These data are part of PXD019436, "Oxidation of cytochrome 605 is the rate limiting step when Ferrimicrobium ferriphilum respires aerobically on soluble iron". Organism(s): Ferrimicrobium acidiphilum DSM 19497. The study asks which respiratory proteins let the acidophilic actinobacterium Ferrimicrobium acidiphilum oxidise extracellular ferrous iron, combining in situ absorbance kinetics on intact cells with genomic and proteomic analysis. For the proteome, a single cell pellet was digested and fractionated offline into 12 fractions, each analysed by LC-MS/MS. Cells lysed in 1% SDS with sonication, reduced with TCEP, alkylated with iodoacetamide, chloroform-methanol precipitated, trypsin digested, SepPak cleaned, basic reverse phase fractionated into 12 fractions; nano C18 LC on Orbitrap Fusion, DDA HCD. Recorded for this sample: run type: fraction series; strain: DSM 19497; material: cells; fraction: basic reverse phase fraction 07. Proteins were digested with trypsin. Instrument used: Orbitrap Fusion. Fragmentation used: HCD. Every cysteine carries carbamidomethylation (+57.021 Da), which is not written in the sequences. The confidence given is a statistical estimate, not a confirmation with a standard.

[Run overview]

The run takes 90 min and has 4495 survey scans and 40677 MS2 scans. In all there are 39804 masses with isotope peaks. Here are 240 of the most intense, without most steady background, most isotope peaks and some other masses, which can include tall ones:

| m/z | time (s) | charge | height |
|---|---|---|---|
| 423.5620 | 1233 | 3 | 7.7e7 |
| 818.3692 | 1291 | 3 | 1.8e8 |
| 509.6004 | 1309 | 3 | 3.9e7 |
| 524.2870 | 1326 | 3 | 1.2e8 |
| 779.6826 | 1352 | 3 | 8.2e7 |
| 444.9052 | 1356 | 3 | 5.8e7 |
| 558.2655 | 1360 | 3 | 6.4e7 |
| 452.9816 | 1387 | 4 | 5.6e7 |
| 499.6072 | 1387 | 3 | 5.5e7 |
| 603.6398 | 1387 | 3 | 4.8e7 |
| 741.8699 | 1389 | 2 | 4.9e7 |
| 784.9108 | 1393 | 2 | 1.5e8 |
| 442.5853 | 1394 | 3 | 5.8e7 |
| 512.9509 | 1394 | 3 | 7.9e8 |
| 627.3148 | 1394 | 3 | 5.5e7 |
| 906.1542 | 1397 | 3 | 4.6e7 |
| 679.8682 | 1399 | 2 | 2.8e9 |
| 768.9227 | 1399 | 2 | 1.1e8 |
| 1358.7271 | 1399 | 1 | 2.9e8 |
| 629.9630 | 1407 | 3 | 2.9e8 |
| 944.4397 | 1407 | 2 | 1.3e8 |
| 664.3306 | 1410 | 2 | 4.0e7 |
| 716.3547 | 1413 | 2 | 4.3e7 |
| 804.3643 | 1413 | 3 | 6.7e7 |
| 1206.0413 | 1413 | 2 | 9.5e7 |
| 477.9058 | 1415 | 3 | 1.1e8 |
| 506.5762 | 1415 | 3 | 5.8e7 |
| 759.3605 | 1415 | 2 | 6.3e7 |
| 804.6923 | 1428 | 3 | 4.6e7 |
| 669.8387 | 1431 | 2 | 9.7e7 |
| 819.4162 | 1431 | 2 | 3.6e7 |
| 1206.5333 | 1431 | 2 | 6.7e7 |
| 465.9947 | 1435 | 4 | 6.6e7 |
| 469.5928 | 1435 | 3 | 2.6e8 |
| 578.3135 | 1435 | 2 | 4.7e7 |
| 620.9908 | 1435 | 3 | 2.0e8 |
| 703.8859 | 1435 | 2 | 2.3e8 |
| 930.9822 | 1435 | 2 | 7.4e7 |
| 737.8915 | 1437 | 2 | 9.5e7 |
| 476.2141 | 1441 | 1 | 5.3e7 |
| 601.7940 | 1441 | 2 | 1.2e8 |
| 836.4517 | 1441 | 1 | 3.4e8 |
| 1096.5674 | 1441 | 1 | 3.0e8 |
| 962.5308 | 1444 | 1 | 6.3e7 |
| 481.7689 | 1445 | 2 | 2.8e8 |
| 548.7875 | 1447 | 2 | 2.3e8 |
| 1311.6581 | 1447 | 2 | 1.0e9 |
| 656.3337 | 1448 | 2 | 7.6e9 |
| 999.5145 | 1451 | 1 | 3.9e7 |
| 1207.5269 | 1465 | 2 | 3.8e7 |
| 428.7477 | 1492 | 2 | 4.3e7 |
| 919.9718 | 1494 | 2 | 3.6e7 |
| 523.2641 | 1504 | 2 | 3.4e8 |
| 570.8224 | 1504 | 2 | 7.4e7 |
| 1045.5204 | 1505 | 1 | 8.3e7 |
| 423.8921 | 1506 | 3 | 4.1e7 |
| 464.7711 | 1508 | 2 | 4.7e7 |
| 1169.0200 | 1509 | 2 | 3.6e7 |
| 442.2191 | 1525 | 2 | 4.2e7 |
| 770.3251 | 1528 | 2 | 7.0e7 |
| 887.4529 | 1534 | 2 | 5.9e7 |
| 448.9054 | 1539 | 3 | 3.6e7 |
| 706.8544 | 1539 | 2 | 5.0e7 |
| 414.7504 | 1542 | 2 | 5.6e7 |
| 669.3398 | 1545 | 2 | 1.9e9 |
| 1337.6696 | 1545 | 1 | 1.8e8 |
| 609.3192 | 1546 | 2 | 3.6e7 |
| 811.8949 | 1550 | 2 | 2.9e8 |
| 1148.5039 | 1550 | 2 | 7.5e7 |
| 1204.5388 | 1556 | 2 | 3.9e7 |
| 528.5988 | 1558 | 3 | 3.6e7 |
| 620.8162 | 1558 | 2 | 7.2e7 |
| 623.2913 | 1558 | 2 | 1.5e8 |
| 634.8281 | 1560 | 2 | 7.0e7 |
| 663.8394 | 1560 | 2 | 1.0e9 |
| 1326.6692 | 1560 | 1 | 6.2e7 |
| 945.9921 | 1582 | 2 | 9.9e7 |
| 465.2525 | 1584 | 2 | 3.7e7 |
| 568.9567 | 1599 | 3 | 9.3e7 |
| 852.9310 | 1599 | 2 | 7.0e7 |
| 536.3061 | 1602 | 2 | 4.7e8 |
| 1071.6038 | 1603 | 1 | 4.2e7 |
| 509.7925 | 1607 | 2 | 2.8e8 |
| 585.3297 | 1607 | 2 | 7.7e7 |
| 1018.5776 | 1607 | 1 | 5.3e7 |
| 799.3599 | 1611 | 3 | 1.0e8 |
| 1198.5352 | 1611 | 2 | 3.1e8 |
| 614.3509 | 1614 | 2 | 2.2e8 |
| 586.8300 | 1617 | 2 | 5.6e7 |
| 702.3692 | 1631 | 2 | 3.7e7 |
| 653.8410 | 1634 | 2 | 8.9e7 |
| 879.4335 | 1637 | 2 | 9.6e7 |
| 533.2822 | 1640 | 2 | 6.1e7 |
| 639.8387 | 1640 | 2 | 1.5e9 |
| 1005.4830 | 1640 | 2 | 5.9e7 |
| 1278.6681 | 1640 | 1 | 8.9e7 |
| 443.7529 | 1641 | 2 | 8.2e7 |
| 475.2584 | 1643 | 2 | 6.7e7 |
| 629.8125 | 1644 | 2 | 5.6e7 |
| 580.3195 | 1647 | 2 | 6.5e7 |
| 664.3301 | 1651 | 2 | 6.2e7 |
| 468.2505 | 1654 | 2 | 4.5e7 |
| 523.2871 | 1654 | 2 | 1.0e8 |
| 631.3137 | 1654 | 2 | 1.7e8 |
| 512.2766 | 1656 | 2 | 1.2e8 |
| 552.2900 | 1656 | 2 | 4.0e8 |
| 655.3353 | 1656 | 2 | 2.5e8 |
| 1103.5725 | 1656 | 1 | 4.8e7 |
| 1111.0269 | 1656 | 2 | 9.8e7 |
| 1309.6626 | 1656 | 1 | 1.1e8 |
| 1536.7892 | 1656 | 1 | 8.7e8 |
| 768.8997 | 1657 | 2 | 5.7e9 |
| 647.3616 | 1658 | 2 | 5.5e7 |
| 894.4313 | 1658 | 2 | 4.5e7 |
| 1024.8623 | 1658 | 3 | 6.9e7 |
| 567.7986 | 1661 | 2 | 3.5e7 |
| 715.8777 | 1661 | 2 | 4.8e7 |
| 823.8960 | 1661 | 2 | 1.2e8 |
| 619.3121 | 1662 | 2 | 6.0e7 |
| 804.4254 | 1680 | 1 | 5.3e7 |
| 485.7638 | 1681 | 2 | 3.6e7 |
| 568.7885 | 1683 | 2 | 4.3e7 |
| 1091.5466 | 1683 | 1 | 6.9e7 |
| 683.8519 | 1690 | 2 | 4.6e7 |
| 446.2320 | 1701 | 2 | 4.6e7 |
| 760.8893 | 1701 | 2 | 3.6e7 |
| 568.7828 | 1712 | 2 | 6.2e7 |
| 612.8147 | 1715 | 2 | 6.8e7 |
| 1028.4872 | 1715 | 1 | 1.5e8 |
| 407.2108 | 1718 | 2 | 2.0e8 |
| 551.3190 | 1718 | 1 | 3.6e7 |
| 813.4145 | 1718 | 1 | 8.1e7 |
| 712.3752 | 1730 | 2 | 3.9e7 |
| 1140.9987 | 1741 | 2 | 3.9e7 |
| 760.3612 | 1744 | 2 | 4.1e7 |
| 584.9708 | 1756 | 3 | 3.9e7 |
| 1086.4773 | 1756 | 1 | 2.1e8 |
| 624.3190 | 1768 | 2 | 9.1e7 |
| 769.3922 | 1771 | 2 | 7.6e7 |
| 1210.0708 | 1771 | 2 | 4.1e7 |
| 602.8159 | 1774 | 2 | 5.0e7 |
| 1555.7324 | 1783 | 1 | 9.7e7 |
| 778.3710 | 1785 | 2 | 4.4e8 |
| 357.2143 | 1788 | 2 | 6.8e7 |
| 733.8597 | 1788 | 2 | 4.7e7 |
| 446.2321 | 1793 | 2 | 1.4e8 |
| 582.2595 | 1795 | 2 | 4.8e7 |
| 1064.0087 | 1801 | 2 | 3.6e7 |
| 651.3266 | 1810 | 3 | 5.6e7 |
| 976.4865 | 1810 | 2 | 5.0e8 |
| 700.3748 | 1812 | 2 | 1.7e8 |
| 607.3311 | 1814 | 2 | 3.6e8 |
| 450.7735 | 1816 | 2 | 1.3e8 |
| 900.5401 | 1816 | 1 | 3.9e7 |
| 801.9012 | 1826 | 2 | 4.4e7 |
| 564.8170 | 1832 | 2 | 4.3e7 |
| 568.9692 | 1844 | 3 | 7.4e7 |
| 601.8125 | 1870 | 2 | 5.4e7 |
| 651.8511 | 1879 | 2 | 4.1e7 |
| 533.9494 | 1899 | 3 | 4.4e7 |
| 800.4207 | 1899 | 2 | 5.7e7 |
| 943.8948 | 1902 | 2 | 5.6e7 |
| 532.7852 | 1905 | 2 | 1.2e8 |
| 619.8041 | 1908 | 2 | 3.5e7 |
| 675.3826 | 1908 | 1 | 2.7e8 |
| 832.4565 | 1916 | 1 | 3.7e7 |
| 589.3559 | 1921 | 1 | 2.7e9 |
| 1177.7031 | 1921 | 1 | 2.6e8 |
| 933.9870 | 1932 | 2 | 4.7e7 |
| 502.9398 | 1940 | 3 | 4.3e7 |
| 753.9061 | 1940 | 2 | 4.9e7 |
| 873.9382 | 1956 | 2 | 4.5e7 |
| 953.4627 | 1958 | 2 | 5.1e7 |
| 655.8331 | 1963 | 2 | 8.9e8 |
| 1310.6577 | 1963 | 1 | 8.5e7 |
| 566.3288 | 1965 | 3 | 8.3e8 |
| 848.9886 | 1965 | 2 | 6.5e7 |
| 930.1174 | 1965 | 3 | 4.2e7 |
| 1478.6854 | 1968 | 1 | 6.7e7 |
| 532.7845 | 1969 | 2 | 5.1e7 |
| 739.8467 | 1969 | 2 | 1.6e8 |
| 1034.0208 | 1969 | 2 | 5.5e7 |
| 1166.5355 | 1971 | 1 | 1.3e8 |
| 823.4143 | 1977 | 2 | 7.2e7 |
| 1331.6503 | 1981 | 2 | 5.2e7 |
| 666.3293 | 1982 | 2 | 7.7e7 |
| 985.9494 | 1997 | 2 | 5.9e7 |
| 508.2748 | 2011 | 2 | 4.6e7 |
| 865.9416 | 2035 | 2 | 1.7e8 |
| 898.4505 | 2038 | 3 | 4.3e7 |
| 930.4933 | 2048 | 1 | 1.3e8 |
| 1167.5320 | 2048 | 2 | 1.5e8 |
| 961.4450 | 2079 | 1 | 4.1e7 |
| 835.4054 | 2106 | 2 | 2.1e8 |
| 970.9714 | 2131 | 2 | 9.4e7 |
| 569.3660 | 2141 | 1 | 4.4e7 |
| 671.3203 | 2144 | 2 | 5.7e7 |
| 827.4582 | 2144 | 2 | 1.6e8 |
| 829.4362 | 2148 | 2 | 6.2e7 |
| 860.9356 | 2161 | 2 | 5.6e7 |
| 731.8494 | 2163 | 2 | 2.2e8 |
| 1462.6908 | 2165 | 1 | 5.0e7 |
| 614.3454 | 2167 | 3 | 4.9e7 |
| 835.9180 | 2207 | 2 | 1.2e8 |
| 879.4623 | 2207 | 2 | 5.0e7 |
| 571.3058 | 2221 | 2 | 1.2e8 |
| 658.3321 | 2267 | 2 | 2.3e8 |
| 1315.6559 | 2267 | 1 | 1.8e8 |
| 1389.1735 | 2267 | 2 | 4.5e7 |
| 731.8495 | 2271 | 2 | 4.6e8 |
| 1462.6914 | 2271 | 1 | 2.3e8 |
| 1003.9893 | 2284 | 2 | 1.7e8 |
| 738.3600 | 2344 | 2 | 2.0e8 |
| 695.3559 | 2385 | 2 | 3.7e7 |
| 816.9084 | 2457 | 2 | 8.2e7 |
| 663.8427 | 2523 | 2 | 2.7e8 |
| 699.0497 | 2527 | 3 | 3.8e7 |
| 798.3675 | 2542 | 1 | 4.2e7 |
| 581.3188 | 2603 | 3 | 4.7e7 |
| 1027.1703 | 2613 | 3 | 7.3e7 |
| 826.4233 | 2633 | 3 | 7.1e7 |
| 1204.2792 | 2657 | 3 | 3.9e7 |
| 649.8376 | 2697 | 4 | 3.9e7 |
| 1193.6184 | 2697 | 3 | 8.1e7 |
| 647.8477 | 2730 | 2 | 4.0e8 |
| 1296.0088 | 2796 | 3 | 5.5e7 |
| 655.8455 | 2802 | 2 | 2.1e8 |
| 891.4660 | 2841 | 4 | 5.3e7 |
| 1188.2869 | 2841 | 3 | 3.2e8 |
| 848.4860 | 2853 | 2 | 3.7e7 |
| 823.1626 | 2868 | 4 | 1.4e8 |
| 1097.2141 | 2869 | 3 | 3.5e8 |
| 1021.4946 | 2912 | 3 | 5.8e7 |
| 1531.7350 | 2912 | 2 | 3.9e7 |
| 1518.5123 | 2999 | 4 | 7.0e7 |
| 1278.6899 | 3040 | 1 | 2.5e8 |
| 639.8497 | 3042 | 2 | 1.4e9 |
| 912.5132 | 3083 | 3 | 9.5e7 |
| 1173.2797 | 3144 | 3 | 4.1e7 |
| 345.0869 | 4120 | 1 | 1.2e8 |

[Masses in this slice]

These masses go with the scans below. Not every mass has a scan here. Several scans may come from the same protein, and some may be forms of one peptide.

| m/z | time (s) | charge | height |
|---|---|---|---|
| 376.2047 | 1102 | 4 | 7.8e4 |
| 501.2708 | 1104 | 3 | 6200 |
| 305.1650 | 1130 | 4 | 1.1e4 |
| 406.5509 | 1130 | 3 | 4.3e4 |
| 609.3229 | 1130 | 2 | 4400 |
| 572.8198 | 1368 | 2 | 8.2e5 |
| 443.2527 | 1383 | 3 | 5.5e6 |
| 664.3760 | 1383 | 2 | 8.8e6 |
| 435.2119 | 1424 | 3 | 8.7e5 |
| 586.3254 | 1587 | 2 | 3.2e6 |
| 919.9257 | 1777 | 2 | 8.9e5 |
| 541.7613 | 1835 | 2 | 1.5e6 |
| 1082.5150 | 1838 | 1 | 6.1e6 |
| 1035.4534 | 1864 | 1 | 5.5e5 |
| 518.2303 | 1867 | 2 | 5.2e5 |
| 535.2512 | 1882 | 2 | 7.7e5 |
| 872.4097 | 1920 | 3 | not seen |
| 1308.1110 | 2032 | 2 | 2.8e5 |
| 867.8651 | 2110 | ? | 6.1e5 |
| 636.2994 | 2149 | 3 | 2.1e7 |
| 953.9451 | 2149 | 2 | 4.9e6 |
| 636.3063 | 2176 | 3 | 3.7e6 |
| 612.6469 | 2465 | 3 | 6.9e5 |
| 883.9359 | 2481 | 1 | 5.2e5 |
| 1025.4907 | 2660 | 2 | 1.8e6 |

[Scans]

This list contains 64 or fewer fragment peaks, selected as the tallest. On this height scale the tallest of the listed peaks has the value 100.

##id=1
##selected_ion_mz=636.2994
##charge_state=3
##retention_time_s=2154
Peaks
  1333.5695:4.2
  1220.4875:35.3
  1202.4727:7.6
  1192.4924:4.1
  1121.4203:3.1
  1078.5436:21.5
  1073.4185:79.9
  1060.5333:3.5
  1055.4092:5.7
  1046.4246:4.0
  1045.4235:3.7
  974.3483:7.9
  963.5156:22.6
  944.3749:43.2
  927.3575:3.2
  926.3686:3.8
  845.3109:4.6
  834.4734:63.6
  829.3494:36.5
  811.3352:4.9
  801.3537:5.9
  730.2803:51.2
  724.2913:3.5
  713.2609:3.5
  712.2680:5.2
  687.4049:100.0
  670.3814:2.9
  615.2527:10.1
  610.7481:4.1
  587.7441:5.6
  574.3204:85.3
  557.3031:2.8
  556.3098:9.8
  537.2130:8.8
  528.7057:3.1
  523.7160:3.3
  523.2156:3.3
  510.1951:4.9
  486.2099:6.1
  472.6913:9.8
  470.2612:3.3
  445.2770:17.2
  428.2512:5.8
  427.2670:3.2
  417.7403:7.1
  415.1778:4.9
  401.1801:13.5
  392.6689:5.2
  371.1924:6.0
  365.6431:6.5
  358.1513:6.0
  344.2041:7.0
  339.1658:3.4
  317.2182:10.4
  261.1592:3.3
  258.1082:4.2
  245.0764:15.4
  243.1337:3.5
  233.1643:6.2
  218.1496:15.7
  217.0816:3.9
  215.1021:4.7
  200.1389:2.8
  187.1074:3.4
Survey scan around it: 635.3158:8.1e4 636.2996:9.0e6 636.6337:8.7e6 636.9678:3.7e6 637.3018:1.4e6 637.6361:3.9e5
Best hit: GYHQEDVDEFLEQVAK, 0.99
Source protein: Cell wall synthesis protein Wag31 (divIVA, A0A0D8FTM7)
Identified fragments: 187.11 is int(DV-CO); 200.14 is y2-H2O; 215.10 is int(DV); 217.08 is int(ED-CO); 218.15 is y2; 233.16 is int(FL-CO); 243.13 is int(LE); 245.08 is int(ED); 258.11 is int(QE); 261.16 is int(FL); 317.22 is y3; 344.20 is y6^2+; 358.15 is b3; 365.64 is b6^2+; 371.19 is int(LEQ); 415.18 is b7^2+; 417.74 is y7^2+; 427.27 is y4-H2O; 428.25 is y4-NH3; 445.28 is y4; 470.26 is int(LEQV); 472.69 is b8^2+; 486.21 is b4; 510.20 is int(HQED); 537.21 is b9^2+; 556.31 is y5-H2O; 574.32 is y5; 610.75 is b10^2+; 615.25 is b5; 670.38 is y6-NH3; 687.40 is y6; 712.27 is b6-H2O; 730.28 is b6; 801.35 is a7; 811.34 is b7-H2O; 829.35 is b7; 834.47 is y7; 926.37 is b8-H2O; 927.36 is b8-NH3; 944.37 is b8; 963.52 is y8; 1045.42 is a9; 1046.42 is a9 iso1; 1055.41 is b9-H2O; 1060.53 is y9-H2O; 1073.42 is b9; 1078.54 is y9; 1192.49 is a10; 1202.47 is b10-H2O; 1220.49 is b10; 1333.57 is b11

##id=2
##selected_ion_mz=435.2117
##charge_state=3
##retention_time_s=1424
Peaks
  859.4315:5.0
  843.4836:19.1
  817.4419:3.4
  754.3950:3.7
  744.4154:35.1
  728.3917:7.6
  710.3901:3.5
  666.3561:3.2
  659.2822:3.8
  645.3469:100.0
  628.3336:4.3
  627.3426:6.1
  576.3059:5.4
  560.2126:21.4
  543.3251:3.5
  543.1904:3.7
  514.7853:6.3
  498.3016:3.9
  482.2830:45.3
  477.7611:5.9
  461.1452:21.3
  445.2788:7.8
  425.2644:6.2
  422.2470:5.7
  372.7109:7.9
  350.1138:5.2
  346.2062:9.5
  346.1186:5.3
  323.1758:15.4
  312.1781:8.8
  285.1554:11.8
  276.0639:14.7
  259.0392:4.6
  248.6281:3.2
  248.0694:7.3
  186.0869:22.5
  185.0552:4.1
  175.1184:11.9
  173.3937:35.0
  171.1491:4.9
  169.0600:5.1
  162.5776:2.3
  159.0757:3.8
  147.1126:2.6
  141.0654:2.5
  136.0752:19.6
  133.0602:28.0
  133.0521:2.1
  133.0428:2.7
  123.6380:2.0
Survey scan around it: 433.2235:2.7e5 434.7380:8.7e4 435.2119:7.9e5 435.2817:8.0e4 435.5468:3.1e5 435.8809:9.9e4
Best hit: DCGQVVYGLHR, 0.99
Source protein: Large ribosomal subunit protein bL27 (rpmA, A0A0D8FYG4)
Identified fragments: 133.04 is imm(C(cam)); 136.08 is imm(Y); 175.12 is y1; 186.09 is int(GQ); 248.07 is a2; 276.06 is b2; 285.16 is int(GQV); 312.18 is y2; 323.18 is y5^2+; 346.12 is int(CGQ); 372.71 is y6^2+; 422.25 is y7^2+; 425.26 is y3; 461.15 is b4; 477.76 is y8-NH3^2+; 482.28 is y4; 514.79 is y9^2+; 543.19 is b5-NH3; 560.21 is b5; 645.35 is y5; 659.28 is b6; 744.42 is y6; 843.48 is y7
Probable co-eluting peptide: IRVEETMVGAAK, 3+, precursor 435.24. Ions: 147.11 is y1; 346.21 is y4; 445.28 is y5; 498.30 is b4; 627.34 is b5; 728.39 is b6; 859.43 is b7

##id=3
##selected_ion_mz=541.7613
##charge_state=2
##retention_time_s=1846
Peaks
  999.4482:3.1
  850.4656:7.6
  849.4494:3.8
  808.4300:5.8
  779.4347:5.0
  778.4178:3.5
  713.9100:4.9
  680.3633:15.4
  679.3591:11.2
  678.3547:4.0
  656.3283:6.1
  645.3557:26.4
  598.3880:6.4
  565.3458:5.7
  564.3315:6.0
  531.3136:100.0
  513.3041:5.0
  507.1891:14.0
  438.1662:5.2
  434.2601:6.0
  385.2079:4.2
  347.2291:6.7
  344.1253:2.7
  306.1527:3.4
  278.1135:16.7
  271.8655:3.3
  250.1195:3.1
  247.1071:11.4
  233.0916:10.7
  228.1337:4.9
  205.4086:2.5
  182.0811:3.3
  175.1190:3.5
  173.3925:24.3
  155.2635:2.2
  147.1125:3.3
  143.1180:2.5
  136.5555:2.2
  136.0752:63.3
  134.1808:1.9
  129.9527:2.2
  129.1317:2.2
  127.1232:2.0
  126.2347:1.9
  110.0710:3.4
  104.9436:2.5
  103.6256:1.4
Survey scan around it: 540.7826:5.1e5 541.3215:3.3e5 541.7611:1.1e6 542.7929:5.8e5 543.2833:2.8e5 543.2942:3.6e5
Best hit: [-17.0265]-QYYNPSSLK, 0.99
Source protein: Uncharacterized protein (FEAC_25860, A0A0D8FRA9)
Identified fragments: 136.08 is imm(Y); 147.11 is y1; 247.11 is a2; 250.12 is int(YN-CO); 278.11 is int(YN); 347.23 is y3; 385.21 is int(PSSL); 434.26 is y4; 438.17 is b3; 513.30 is y5-H2O; 531.31 is y5; 645.36 is y6

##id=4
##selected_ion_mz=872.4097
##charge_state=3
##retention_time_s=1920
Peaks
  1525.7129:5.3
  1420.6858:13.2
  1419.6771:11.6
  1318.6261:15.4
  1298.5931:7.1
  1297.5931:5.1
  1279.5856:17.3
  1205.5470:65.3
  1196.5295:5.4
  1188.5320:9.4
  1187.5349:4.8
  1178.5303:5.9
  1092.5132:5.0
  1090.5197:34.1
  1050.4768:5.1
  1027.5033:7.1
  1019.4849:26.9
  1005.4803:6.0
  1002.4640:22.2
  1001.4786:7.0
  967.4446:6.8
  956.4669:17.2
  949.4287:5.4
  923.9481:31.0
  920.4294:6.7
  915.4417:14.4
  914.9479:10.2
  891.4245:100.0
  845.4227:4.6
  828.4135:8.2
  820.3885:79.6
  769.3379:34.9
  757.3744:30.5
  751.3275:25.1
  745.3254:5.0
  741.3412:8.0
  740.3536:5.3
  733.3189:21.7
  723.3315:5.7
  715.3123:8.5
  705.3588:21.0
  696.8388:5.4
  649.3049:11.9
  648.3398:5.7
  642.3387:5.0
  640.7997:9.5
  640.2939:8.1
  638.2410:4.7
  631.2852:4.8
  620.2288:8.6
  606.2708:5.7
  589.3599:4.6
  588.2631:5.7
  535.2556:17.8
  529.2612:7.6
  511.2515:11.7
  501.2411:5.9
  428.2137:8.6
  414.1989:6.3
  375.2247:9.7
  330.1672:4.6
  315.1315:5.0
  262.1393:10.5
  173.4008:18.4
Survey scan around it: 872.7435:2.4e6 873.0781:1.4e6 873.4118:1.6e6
Best hit: LSGSSSSYPTTQTLDAQAN[+0.9840]GLCLDK, 0.99
Source protein: Septum formation-related domain-containing protein (FEAC_27440, A0A0D8FRB0)
Identified fragments: 262.14 is y2; 315.13 is int(DAQ); 330.17 is int(TLD); 375.22 is y3; 414.20 is b5-H2O; 428.21 is int(PTTQ); 501.24 is y9-H2O^2+; 529.26 is int(PTTQT); 535.26 is y4; 588.26 is b7-H2O; 606.27 is b7; 648.34 is y5; 705.36 is y6; 741.34 is a8; 751.33 is b8-H2O; 769.34 is b8; 820.39 is y7; 891.42 is y8; 914.95 is y17-H2O^2+; 915.44 is y17-NH3^2+; 923.95 is y17^2+; 949.43 is b10-H2O; 967.44 is b10; 1001.48 is y9-H2O; 1002.46 is y9-NH3; 1005.48 is y18^2+; 1019.48 is y9; 1050.48 is b11-H2O; 1090.52 is y10; 1092.51 is y20^2+; 1178.53 is b12-H2O; 1187.53 is y11-H2O; 1188.53 is y11-NH3; 1205.55 is y11; 1279.59 is b13-H2O; 1297.59 is b13; 1298.59 is b13 iso1; 1318.63 is y12; 1419.68 is y13; 1420.69 is y13 iso1; 1525.71 is b15

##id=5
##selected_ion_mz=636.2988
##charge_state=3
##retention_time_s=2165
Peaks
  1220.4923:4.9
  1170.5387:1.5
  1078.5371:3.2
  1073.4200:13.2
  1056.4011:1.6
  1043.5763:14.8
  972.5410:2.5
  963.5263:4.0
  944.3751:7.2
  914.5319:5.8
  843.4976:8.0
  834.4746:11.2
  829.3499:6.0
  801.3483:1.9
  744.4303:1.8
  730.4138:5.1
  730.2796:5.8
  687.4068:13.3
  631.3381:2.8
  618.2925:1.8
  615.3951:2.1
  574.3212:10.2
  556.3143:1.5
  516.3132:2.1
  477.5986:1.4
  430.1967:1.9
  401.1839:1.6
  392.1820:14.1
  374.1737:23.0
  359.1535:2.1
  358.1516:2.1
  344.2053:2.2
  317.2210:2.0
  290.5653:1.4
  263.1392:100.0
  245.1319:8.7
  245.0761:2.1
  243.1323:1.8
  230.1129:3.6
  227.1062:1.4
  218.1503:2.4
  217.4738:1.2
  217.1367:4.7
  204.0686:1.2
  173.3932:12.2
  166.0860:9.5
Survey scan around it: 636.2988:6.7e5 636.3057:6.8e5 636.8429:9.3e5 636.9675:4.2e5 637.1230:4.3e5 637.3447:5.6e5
The same precursor as scan 1 and at about the same time. Recurring here: that scan's y2, y3, y5, y6, y6^2+, y7, y8 and y9.
Best hit: GYHQEDVDEFLEQVAK, 0.99
Source protein: Cell wall synthesis protein Wag31 (divIVA, A0A0D8FTM7)
Identified fragments: 218.15 is y2; 317.22 is y3; 344.21 is y6^2+; 358.15 is b3; 556.31 is y5-H2O; 574.32 is y5; 687.41 is y6; 730.28 is b6; 829.35 is b7; 834.47 is y7; 944.38 is b8; 963.53 is y8; 1056.40 is b9-NH3; 1073.42 is b9; 1078.54 is y9; 1220.49 is b10

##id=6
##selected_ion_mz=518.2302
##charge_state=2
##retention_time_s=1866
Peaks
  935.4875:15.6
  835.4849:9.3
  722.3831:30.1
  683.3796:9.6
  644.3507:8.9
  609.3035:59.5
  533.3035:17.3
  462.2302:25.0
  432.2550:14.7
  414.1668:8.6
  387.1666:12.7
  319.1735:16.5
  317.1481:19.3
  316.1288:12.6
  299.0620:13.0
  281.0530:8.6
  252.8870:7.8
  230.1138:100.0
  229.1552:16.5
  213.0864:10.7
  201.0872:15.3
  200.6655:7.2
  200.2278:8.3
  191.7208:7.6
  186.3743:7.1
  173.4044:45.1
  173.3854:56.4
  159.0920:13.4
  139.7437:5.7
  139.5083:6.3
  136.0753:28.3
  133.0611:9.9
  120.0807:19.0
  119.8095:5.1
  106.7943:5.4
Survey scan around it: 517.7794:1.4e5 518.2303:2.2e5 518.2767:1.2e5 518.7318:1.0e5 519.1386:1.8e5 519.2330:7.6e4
Best hit: WEAAFNSPN, 0.99
Source protein: Uncharacterized protein (FEAC_25860, A0A0D8FRA9)
Identified fragments: 120.08 is imm(F); 133.06 is y1; 159.09 is imm(W); 213.09 is y2-NH3; 230.11 is y2; 316.13 is b2; 317.15 is y3; 387.17 is b3; 414.17 is y4-NH3

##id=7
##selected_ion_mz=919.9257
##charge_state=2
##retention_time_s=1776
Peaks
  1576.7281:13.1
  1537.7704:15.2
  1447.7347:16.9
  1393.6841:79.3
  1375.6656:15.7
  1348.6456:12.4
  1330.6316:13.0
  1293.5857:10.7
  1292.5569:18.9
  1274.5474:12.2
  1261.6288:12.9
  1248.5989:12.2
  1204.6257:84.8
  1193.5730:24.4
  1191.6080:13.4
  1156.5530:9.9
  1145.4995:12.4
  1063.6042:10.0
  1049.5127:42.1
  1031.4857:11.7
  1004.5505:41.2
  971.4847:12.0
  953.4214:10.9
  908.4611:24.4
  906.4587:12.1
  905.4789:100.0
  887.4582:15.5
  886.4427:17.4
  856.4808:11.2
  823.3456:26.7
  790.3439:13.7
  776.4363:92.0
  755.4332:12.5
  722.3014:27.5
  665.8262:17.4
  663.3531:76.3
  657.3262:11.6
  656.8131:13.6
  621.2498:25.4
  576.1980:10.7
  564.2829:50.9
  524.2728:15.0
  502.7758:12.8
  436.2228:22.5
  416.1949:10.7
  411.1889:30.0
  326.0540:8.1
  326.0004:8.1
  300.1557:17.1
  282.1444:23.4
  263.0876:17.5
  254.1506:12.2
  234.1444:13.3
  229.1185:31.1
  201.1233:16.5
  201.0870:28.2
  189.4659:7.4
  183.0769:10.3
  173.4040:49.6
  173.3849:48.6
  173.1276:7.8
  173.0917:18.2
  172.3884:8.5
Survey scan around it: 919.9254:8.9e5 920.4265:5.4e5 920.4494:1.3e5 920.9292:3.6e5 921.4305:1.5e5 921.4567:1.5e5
Best hit: FGTQITTHYPTTVEDE, 0.90
Source protein: Magnesium-chelatase 38 kDa subunit (bchI1, A0A0D8FSZ9)
Identified fragments: 263.09 is y2; 416.19 is b4-H2O; 665.83 is b12-H2O^2+; 790.34 is y7; 886.44 is b8; 953.42 is y8; 1031.49 is b9-H2O; 1049.51 is b9; 1274.55 is y11-H2O; 1292.56 is y11; 1330.63 is b12-H2O; 1348.65 is b12; 1447.73 is b13

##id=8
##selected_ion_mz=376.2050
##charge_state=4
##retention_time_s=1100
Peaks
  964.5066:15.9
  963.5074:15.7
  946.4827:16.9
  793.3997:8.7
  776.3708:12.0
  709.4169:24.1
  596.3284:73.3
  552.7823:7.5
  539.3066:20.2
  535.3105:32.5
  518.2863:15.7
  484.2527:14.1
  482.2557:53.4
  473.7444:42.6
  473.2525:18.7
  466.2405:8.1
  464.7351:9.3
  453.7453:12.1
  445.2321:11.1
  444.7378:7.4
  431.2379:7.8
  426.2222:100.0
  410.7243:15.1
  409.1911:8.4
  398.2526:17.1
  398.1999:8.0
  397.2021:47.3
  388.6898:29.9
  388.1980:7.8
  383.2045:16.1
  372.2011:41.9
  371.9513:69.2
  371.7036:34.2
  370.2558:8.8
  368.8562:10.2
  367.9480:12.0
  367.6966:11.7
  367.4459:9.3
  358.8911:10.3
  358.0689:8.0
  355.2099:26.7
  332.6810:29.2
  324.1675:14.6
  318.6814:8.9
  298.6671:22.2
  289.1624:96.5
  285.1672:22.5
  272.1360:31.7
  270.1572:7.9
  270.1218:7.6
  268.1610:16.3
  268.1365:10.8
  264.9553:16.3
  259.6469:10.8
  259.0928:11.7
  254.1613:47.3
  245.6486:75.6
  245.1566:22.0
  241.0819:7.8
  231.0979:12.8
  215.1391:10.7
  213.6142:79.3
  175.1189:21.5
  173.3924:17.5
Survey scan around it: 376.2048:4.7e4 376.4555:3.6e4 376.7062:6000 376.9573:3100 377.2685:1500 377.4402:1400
Best hit: QRLHEQ[+0.9840]LGLHNR, 0.99
Source protein: Uncharacterized protein (FEAC_25860, A0A0D8FRA9)
Identified fragments: 175.12 is y1; 213.61 is y3^2+; 231.10 is int(EQ[+0.9840]-CO); 241.08 is int(EQ[+0.9840]-H2O); 259.09 is int(EQ[+0.9840]); 259.65 is b4-NH3^2+; 268.16 is b4^2+; 270.16 is y4^2+; 272.14 is y2-NH3; 285.17 is b2; 289.16 is y2; 298.67 is y5^2+; 324.17 is b5-NH3^2+; 332.68 is b5^2+; 355.21 is y6^2+; 368.86 is y9^3+; 370.26 is a3; 371.70 is precursor-H2O^4+; 371.95 is precursor-NH3^4+; 372.20 is precursor-NH3^4+ iso1; 388.20 is b6-H2O^2+; 388.69 is b6-NH3^2+; 397.20 is b6^2+; 398.25 is b3; 409.19 is y3-NH3; 426.22 is y3; 444.74 is b7-H2O^2+; 445.23 is b7-NH3^2+; 453.75 is b7^2+; 473.25 is b8-H2O^2+; 473.74 is b8-NH3^2+; 482.26 is b8^2+; 484.25 is y8^2+; 518.29 is b4-NH3; 535.31 is b4; 539.31 is y4; 552.78 is y9^2+; 596.33 is y5; 709.42 is y6; 776.37 is b6-NH3; 793.40 is b6; 946.48 is b8-NH3; 963.51 is b8; 964.51 is b8 iso1

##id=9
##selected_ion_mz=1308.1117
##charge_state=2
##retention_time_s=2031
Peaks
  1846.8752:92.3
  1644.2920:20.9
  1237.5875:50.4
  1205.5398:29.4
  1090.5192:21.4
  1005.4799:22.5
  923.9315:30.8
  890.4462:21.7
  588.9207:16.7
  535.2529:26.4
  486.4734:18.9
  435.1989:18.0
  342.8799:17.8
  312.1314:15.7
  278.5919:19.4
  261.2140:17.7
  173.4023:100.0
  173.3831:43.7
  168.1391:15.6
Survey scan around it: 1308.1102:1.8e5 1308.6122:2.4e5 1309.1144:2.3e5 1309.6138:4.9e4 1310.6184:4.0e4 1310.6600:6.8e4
The same neutral mass as scan 4, in a different charge state, but 2 min later. A modification may sit on another residue here, which would move the fragments between the two sites. Recurring here: scan 4's y4, y10, y11, y17^2+ and y18^2+.
Best hit: LSGSSSSYPTTQTLDAQ[+0.9840]ANGLCLDK, 0.70; LSGSSSSYPTTQTLDAQAN[+0.9840]GLCLDK, 0.15
These differ only in where the modification sits.
Source protein: Septum formation-related domain-containing protein (FEAC_27440, A0A0D8FRB0)
Identified fragments, assuming the first: 535.25 is y4; 890.45 is y8; 923.93 is y17^2+; 1005.48 is y18^2+; 1090.52 is y10; 1205.54 is y11; 1846.88 is y17

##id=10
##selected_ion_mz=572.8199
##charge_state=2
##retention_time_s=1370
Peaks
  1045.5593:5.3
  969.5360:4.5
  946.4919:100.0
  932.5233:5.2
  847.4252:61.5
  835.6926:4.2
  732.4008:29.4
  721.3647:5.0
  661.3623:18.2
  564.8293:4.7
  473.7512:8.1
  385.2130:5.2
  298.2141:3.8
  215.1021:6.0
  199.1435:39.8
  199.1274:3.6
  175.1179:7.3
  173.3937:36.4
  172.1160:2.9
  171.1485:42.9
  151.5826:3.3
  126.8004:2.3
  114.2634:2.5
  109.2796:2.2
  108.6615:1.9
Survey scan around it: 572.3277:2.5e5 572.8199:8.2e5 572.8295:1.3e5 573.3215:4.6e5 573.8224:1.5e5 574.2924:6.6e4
Best hit: VVVDASNSVVR, 0.99
Source protein: 4-diphosphocytidyl-2-C-methyl-D-erythritol kinase (ispE, A0A0D8FXG5)
Identified fragments: 171.15 is a2; 175.12 is y1; 199.14 is b2; 215.10 is int(VD); 298.21 is b3; 473.75 is y9^2+; 661.36 is y6; 732.40 is y7; 847.43 is y8; 946.49 is y9; 1045.56 is y10

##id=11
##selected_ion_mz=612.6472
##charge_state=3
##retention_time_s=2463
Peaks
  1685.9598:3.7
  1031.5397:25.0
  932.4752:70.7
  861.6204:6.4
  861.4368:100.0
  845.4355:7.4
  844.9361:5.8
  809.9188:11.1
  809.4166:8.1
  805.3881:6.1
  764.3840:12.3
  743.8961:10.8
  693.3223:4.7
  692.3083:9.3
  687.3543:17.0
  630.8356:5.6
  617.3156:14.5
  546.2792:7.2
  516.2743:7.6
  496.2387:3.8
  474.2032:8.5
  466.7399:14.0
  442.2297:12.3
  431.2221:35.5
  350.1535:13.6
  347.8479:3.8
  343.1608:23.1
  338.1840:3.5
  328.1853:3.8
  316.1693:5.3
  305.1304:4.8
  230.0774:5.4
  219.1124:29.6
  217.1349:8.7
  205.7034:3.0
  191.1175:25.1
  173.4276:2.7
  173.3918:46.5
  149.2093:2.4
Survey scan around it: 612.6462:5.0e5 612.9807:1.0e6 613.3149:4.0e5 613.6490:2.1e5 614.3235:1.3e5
Best hit: FAMINDLVAPFAAHYR, 0.99
Source protein: 2-succinyl-6-hydroxy-2, 4-cyclohexadiene-1-carboxylate synthase (menH, A0A0D8FRC3)
Identified fragments: 191.12 is a2; 219.11 is b2; 230.08 is int(ND); 316.17 is int(AMI); 328.19 is int(DLV); 338.18 is y2; 343.16 is int(IND); 350.15 is b3; 431.22 is y7^2+; 442.23 is int(NDLV); 466.74 is y8^2+; 474.20 is int(MIND); 516.27 is y9^2+; 546.28 is y4; 617.32 is y5; 687.35 is y12^2+; 692.31 is b6; 743.90 is y13^2+; 764.38 is y6; 805.39 is b7; 809.42 is y14^2+; 809.92 is y14^2+ iso1; 844.94 is y15^2+; 845.44 is y15^2+ iso1; 861.44 is y7; 932.48 is y8; 1031.54 is y9

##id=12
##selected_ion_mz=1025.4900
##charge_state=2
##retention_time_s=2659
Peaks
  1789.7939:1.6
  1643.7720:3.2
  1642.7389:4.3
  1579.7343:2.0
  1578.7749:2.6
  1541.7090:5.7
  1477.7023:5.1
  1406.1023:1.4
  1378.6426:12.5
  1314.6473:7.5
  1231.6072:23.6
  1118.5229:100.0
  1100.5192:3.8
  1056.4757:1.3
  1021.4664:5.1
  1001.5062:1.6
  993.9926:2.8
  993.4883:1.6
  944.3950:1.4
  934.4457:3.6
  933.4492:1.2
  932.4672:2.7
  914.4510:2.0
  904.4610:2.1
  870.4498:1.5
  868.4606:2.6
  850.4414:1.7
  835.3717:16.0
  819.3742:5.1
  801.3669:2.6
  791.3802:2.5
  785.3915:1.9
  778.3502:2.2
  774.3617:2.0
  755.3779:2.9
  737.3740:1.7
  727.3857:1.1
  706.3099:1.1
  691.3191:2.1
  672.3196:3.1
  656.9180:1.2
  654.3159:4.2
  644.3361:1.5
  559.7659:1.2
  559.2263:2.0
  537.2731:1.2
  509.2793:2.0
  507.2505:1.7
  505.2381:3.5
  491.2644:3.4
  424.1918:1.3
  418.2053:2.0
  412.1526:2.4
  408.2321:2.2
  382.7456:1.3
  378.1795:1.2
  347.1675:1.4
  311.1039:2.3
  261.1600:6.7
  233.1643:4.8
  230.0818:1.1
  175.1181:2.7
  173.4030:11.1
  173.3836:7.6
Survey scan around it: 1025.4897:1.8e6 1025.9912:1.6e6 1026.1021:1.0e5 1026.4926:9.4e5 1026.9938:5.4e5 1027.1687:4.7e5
Best hit: LFFTYM[+15.9949]LPSVGSWSAGDR, 0.99
Source protein: Septum formation-related domain-containing protein (FEAC_27440, A0A0D8FRB0)
Identified fragments: 175.12 is y1; 233.16 is a2; 261.16 is b2; 311.10 is int(YM[+15.9949]); 347.17 is y3; 408.23 is b3; 412.15 is int(TYM[+15.9949]); 418.21 is y4; 424.19 is int(YM[+15.9949]L); 491.26 is b4-H2O; 505.24 is y5; 509.28 is b4; 559.23 is int(FTYM[+15.9949]); 559.77 is y11^2+; 691.32 is y6; 755.38 is b6-CH4SO; 778.35 is y7; 791.38 is a6; 801.37 is b6-H2O; 819.37 is b6; 835.37 is y8; 868.46 is b7-CH4SO; 904.46 is a7; 914.45 is b7-H2O; 932.47 is b7; 934.45 is y9; 993.49 is precursor-CH4SO^2+; 993.99 is precursor-CH4SO^2+ iso1; 1021.47 is y10; 1100.52 is y11-H2O; 1118.52 is y11; 1231.61 is y12; 1314.65 is y13-CH4SO; 1378.64 is y13; 1477.70 is y14-CH4SO; 1541.71 is y14

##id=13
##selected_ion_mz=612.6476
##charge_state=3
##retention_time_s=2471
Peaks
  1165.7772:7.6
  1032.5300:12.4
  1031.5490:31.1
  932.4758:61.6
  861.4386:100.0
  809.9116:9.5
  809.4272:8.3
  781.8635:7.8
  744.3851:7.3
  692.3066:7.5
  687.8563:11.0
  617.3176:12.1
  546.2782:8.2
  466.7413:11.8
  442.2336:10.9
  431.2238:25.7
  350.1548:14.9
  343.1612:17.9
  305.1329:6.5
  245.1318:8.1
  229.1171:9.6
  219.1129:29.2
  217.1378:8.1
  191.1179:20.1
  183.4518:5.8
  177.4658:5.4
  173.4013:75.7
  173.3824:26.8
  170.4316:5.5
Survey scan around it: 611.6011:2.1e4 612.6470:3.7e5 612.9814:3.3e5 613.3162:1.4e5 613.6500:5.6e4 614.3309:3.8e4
Same precursor as scan 11 and at about the same time. The peaks in common include that scan's y4, y5, y7, y7^2+, y8, y8^2+, y9 and y14^2+.
Best hit: FAMINDLVAPFAAHYR, 0.99
Source protein: 2-succinyl-6-hydroxy-2, 4-cyclohexadiene-1-carboxylate synthase (menH, A0A0D8FRC3)
Identified fragments: 191.12 is a2; 217.14 is int(MI-CO); 219.11 is b2; 229.12 is int(DL); 245.13 is int(MI); 343.16 is int(IND); 350.15 is b3; 431.22 is y7^2+; 442.23 is int(NDLV); 466.74 is y8^2+; 546.28 is y4; 617.32 is y5; 692.31 is b6; 809.43 is y14^2+; 861.44 is y7; 932.48 is y8; 1031.55 is y9

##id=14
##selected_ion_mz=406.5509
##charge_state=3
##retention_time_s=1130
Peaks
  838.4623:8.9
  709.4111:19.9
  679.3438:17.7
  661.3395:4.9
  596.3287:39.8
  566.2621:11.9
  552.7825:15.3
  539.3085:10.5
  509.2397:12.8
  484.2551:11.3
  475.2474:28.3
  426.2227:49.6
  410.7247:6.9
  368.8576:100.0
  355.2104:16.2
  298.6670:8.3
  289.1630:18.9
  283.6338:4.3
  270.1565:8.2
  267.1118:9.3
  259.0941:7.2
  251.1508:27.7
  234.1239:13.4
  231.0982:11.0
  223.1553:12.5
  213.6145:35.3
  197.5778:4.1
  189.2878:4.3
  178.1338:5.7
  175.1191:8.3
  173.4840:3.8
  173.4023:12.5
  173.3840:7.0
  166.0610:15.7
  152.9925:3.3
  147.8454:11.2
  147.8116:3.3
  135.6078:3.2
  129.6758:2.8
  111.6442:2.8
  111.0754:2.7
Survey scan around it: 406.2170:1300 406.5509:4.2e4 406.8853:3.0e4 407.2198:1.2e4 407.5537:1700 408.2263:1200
Compared with scan 8, the neutral mass is about 284.16 Da lighter. Recurring here: scan 8's y4^2+, y5, y5^2+, y6, y6^2+, y8^2+, y9^2+ and y9^3+. Moved by the same mass: scan 8's b4 to 251.15 (b2 here), b6 to 509.24 (b4 here), b8 to 679.34 (b6 here).
Best hit: LHEQ[+0.9840]LGLHNR, 0.99
Source protein: Uncharacterized protein (FEAC_25860, A0A0D8FRA9)
Identified fragments: 175.12 is y1; 213.61 is y3^2+; 223.16 is a2; 231.10 is int(EQ[+0.9840]-CO); 251.15 is b2; 259.09 is int(EQ[+0.9840]); 267.11 is int(HE); 270.16 is y4^2+; 289.16 is y2; 298.67 is y5^2+; 355.21 is y6^2+; 368.86 is y9^3+; 426.22 is y3; 475.25 is y8-H2O^2+; 484.26 is y8^2+; 509.24 is b4; 539.31 is y4; 552.78 is y9^2+; 596.33 is y5; 661.34 is b6-H2O; 679.34 is b6; 709.41 is y6; 838.46 is y7

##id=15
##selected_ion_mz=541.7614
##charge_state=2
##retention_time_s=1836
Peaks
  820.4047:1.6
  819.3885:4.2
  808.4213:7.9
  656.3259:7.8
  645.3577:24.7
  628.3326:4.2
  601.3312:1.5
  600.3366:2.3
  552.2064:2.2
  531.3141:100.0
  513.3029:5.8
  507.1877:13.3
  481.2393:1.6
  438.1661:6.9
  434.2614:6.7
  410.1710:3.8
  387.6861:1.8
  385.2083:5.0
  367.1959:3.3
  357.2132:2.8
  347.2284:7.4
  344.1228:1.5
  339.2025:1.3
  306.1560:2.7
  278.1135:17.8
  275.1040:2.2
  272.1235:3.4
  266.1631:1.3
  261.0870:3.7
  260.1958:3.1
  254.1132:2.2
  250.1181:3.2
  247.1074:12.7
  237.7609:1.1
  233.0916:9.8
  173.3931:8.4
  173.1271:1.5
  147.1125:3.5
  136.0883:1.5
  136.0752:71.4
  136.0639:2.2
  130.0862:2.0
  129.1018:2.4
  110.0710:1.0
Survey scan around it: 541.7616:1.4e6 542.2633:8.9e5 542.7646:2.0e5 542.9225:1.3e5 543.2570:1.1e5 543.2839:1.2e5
Same precursor as scan 3 and at about the same time. Recurring here: scan 3's b3, y1, y3, y4, y5 and y6.
Best hit: [-17.0265]-QYYNPSSLK, 0.99
Source protein: Uncharacterized protein (FEAC_25860, A0A0D8FRA9)
Identified fragments: 129.10 is y1-H2O; 130.09 is y1-NH3; 136.08 is imm(Y); 147.11 is y1; 247.11 is a2; 250.12 is int(YN-CO); 254.11 is int(PSS-H2O); 260.20 is y2; 266.16 is y5^2+; 272.12 is int(PSS); 275.10 is b2; 278.11 is int(YN); 347.23 is y3; 385.21 is int(PSSL); 410.17 is a3; 434.26 is y4; 438.17 is b3; 513.30 is y5-H2O; 531.31 is y5; 552.21 is b4; 628.33 is y6-NH3; 645.36 is y6; 808.42 is y7

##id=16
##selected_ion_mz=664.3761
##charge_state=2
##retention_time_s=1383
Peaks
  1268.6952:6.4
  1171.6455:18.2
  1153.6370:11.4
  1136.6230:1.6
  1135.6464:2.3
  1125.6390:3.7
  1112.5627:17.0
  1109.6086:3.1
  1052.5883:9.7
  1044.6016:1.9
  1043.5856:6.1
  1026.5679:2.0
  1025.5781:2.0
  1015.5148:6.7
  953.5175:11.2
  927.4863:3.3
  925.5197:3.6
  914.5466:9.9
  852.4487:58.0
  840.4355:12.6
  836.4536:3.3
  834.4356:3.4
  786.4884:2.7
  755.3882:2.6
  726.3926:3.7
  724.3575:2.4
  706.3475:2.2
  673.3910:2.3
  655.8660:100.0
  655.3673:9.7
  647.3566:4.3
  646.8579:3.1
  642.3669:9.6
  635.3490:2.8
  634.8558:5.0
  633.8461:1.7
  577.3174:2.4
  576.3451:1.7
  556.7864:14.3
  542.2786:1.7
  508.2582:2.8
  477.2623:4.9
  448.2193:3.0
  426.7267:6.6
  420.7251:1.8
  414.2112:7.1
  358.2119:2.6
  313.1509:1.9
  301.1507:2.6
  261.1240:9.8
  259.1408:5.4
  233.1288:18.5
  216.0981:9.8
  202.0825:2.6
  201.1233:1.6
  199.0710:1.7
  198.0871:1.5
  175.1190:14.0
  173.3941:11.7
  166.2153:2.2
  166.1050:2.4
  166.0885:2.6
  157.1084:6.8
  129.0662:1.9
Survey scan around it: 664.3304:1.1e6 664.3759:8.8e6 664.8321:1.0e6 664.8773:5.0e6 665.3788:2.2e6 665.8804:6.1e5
Best hit: RQEQLANIVTR, 0.99
Source protein: Cell wall synthesis protein Wag31 (divIVA, A0A0D8FTM7)
Identified fragments: 157.11 is y1-H2O; 175.12 is y1; 201.12 is int(VT); 259.14 is y2-NH3; 358.21 is y3-NH3; 414.21 is b3; 420.73 is b7^2+; 477.26 is b8^2+; 542.28 is b4; 577.32 is b10^2+; 655.37 is precursor-H2O^2+; 655.87 is precursor-NH3^2+; 673.39 is y6; 726.39 is b6; 786.49 is y7; 840.44 is b7; 914.55 is y8; 925.52 is a8; 953.52 is b8; 1025.58 is y9-H2O; 1026.57 is y9-NH3; 1043.59 is y9; 1052.59 is b9; 1125.64 is a10; 1136.62 is b10-NH3; 1153.64 is b10; 1171.65 is y10

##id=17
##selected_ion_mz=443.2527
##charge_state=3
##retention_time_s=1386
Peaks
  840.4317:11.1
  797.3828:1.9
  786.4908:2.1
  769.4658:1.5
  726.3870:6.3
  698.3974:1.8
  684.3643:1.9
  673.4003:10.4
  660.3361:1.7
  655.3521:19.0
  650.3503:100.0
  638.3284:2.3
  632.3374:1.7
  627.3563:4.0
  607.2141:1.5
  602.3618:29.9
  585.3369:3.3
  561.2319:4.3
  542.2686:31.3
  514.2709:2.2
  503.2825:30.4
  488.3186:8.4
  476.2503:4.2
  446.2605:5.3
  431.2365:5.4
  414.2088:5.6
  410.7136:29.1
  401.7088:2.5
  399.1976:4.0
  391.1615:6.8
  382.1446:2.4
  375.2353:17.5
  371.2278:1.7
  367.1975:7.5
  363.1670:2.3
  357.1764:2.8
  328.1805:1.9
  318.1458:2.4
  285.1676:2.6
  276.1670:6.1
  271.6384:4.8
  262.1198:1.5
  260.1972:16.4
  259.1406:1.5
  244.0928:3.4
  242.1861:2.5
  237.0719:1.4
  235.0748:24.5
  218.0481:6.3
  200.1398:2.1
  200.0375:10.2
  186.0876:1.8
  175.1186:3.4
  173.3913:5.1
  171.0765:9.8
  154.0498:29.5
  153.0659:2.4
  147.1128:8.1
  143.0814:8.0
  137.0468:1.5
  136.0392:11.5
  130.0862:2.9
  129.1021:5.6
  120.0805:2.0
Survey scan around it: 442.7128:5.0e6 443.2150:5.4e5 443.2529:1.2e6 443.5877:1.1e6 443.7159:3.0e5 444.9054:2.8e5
Same neutral mass as scan 16, at another charge and at about the same time. The peaks in common include scan 16's b3, b4, b6, b7, y1, y6 and y7.
Best hit: RQEQLANIVTR, 0.99
Source protein: Cell wall synthesis protein Wag31 (divIVA, A0A0D8FTM7)
Identified fragments: 175.12 is y1; 259.14 is y2-NH3; 271.64 is b4^2+; 276.17 is y2; 285.17 is b2; 328.18 is b5^2+; 375.24 is y3; 414.21 is b3; 488.32 is y4; 514.27 is a4; 542.27 is b4; 585.34 is y5-NH3; 602.36 is y5; 627.36 is a5; 638.33 is b5-NH3; 655.35 is b5; 673.40 is y6; 698.40 is a6; 726.39 is b6; 769.47 is y7-NH3; 786.49 is y7; 840.43 is b7
Probable co-eluting peptide: SM[+15.9949]FGGELK, 2+, precursor 442.71. Ions: 147.11 is y1; 235.07 is b2; 260.20 is y2; 382.14 is b3; 446.26 is y4; 503.28 is y5; 650.35 is y6; 797.38 is y7

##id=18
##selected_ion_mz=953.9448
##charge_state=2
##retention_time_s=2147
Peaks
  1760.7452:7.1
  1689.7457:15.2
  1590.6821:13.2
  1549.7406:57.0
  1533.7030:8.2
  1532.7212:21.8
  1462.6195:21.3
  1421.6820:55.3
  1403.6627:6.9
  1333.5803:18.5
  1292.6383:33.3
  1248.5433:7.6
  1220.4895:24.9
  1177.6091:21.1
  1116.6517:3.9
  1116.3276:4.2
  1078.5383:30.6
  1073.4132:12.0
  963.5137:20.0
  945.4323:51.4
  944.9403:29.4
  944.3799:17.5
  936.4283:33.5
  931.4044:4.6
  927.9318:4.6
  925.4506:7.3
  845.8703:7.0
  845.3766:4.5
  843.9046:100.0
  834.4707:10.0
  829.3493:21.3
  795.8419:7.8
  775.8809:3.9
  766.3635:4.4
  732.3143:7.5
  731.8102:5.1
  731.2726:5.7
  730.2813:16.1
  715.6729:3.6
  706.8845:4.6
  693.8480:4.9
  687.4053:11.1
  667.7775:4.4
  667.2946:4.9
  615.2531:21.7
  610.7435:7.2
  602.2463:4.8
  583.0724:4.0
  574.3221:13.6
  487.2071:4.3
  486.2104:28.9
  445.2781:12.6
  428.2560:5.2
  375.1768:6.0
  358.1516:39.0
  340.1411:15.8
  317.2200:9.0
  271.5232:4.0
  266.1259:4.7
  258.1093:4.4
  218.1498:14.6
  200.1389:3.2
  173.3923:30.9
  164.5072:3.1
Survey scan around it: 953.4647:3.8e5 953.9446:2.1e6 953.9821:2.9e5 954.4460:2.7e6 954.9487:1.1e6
The same neutral mass as scan 5, in a different charge state and at about the same time. Shared peaks include scan 5's b10, y2, y3, y5, y6, y7, y8 and y9.
Best hit: GYHQEDVDEFLEQVAK, 0.99
Source protein: Cell wall synthesis protein Wag31 (divIVA, A0A0D8FTM7)
Identified fragments: 200.14 is y2-H2O; 218.15 is y2; 258.11 is int(QE); 266.13 is int(HQ); 317.22 is y3; 340.14 is b3-H2O; 358.15 is b3; 428.26 is y4-NH3; 445.28 is y4; 486.21 is b4; 574.32 is y5; 610.74 is b10^2+; 615.25 is b5; 667.29 is b11^2+; 687.41 is y6; 730.28 is b6; 731.81 is b12^2+; 732.31 is b12^2+ iso1; 766.36 is y13-H2O^2+; 795.84 is b13^2+; 829.35 is b7; 834.47 is y7; 843.90 is y14^2+; 845.38 is b14^2+; 944.38 is b8; 944.94 is precursor-H2O^2+; 945.43 is precursor-NH3^2+; 963.51 is y8; 1073.41 is b9; 1078.54 is y9; 1177.61 is y10; 1220.49 is b10; 1292.64 is y11; 1333.58 is b11; 1403.66 is y12-H2O; 1421.68 is y12; 1462.62 is b12; 1532.72 is y13-NH3; 1549.74 is y13; 1590.68 is b13; 1689.75 is b14

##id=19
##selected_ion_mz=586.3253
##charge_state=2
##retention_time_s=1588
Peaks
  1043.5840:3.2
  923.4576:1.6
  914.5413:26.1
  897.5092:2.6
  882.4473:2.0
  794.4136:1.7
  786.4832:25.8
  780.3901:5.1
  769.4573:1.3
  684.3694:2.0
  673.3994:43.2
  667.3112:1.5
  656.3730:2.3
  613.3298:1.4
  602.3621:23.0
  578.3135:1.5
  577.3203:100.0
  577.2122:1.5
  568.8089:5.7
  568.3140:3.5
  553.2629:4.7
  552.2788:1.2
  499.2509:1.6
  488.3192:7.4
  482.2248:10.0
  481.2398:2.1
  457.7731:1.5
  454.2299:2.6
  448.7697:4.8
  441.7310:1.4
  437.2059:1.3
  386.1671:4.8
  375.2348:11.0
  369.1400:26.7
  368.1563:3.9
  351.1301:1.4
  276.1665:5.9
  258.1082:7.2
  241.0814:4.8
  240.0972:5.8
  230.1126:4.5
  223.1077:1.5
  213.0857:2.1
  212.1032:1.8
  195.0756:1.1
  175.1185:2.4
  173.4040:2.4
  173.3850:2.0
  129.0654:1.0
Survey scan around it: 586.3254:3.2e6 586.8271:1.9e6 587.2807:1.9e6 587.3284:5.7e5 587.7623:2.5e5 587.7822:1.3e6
Compared with scan 17, this peptide measures about 156.10 Da lighter. The peaks in common include scan 17's y1, y2, y3, y4, y5, y6 and y7. Moved by the same mass: that scan's b3 to 258.11 (b2 here), b4 to 386.17 (b3 here), b5 to 499.25 (b4 here).
Best hit: QEQLANIVTR, 0.99
Source protein: Cell wall synthesis protein Wag31 (divIVA, A0A0D8FTM7)
Identified fragments: 175.12 is y1; 230.11 is a2; 240.10 is b2-H2O; 241.08 is b2-NH3; 258.11 is b2; 276.17 is y2; 368.16 is b3-H2O; 369.14 is b3-NH3; 375.23 is y3; 386.17 is b3; 448.77 is y8-H2O^2+; 457.77 is y8^2+; 481.24 is b4-H2O; 482.22 is b4-NH3; 488.32 is y4; 499.25 is b4; 552.28 is b5-H2O; 553.26 is b5-NH3; 577.32 is precursor-H2O^2+; 602.36 is y5; 656.37 is y6-NH3; 673.40 is y6; 769.46 is y7-NH3; 780.39 is b7-NH3; 786.48 is y7; 897.51 is y8-NH3; 914.54 is y8; 1043.58 is y9

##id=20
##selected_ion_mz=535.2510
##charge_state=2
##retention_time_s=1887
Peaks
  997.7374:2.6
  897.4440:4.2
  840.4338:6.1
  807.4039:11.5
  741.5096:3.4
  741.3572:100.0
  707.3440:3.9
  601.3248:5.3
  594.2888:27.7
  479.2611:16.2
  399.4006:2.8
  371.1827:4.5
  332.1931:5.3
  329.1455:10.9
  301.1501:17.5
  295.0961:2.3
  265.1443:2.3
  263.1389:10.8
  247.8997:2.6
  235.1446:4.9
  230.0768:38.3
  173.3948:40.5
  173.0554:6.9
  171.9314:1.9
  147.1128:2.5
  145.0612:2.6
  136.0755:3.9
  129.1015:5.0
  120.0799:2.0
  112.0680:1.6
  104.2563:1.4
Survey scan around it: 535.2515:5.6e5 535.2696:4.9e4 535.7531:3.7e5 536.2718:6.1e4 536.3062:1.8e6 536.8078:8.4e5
Best hit: DGGVFN[+0.9840]FGGAK, 0.99
Source protein: SCP domain-containing protein (FEAC_26540, A0A0D8FR53)
Identified fragments: 120.08 is imm(F); 129.10 is y1-H2O; 145.06 is a2; 147.11 is y1; 173.06 is b2; 230.08 is b3; 301.15 is a4; 329.15 is b4; 332.19 is y4; 371.18 is y7^2+; 479.26 is y5; 594.29 is y6; 741.36 is y7; 897.44 is y9

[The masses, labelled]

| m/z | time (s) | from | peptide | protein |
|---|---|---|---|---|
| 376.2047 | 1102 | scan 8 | QRLHEQ[+0.9840]LGLHNR | Uncharacterized protein (A0A0D8FRA9) |
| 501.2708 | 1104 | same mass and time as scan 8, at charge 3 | QRLHEQ[+0.9840]LGLHNR | Uncharacterized protein (A0A0D8FRA9) |
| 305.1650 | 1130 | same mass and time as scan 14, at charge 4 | LHEQ[+0.9840]LGLHNR | Uncharacterized protein (A0A0D8FRA9) |
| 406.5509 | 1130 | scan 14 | LHEQ[+0.9840]LGLHNR | Uncharacterized protein (A0A0D8FRA9) |
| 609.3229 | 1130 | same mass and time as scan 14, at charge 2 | LHEQ[+0.9840]LGLHNR | Uncharacterized protein (A0A0D8FRA9) |
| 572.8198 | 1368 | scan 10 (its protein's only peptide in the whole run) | VVVDASNSVVR | ispE (rests on one peptide) |
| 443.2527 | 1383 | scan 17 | RQEQLANIVTR | divIVA |
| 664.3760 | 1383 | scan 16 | RQEQLANIVTR | divIVA |
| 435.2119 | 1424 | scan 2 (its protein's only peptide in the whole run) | DCGQVVYGLHR | rpmA (rests on one peptide) |
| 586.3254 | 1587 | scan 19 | QEQLANIVTR | divIVA |
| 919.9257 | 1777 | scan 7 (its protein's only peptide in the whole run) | FGTQITTHYPTTVEDE | bchI1 (rests on one peptide) |
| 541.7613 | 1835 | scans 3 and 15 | [-17.0265]-QYYNPSSLK | Uncharacterized protein (A0A0D8FRA9) |
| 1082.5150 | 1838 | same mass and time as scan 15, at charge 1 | [-17.0265]-QYYNPSSLK | Uncharacterized protein (A0A0D8FRA9) |
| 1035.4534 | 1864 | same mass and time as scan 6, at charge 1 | WEAAFNSPN | Uncharacterized protein (A0A0D8FRA9) |
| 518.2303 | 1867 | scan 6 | WEAAFNSPN | Uncharacterized protein (A0A0D8FRA9) |
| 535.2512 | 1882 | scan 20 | DGGVFN[+0.9840]FGGAK | SCP domain-containing protein (A0A0D8FR53) |
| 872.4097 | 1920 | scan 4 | LSGSSSSYPTTQTLDAQAN[+0.9840]GLCLDK | Septum formation-related domain-containing protein (A0A0D8FRB0) |
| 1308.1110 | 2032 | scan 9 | LSGSSSSYPTTQTLDAQ[+0.9840]ANGLCLDK (site uncertain) | Septum formation-related domain-containing protein (A0A0D8FRB0) |
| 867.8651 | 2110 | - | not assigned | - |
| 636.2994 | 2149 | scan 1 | GYHQEDVDEFLEQVAK | divIVA |
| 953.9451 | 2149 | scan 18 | GYHQEDVDEFLEQVAK | divIVA |
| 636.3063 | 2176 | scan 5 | GYHQEDVDEFLEQVAK | divIVA |
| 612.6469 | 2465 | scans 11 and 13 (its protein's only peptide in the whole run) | FAMINDLVAPFAAHYR | menH (rests on one peptide) |
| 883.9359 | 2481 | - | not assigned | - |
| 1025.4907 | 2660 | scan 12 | LFFTYM[+15.9949]LPSVGSWSAGDR | Septum formation-related domain-containing protein (A0A0D8FRB0) |

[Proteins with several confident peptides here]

- Scans 1, 5, 16, 17, 18 and 19: 3 peptides of Cell wall synthesis protein Wag31 (divIVA, A0A0D8FTM7). These scans cover residues 22-37 and 145-155 of its 277 residues.
- Scans 3, 6, 8, 14 and 15: 4 peptides of Uncharacterized protein (FEAC_25860, A0A0D8FRA9). These scans cover residues 221-229, 242-250 and 256-267 of its 271 residues.
- Scans 4, 9 and 12: 2 peptides of Septum formation-related domain-containing protein (FEAC_27440, A0A0D8FRB0). These scans cover residues 85-109 and 123-140 of its 162 residues.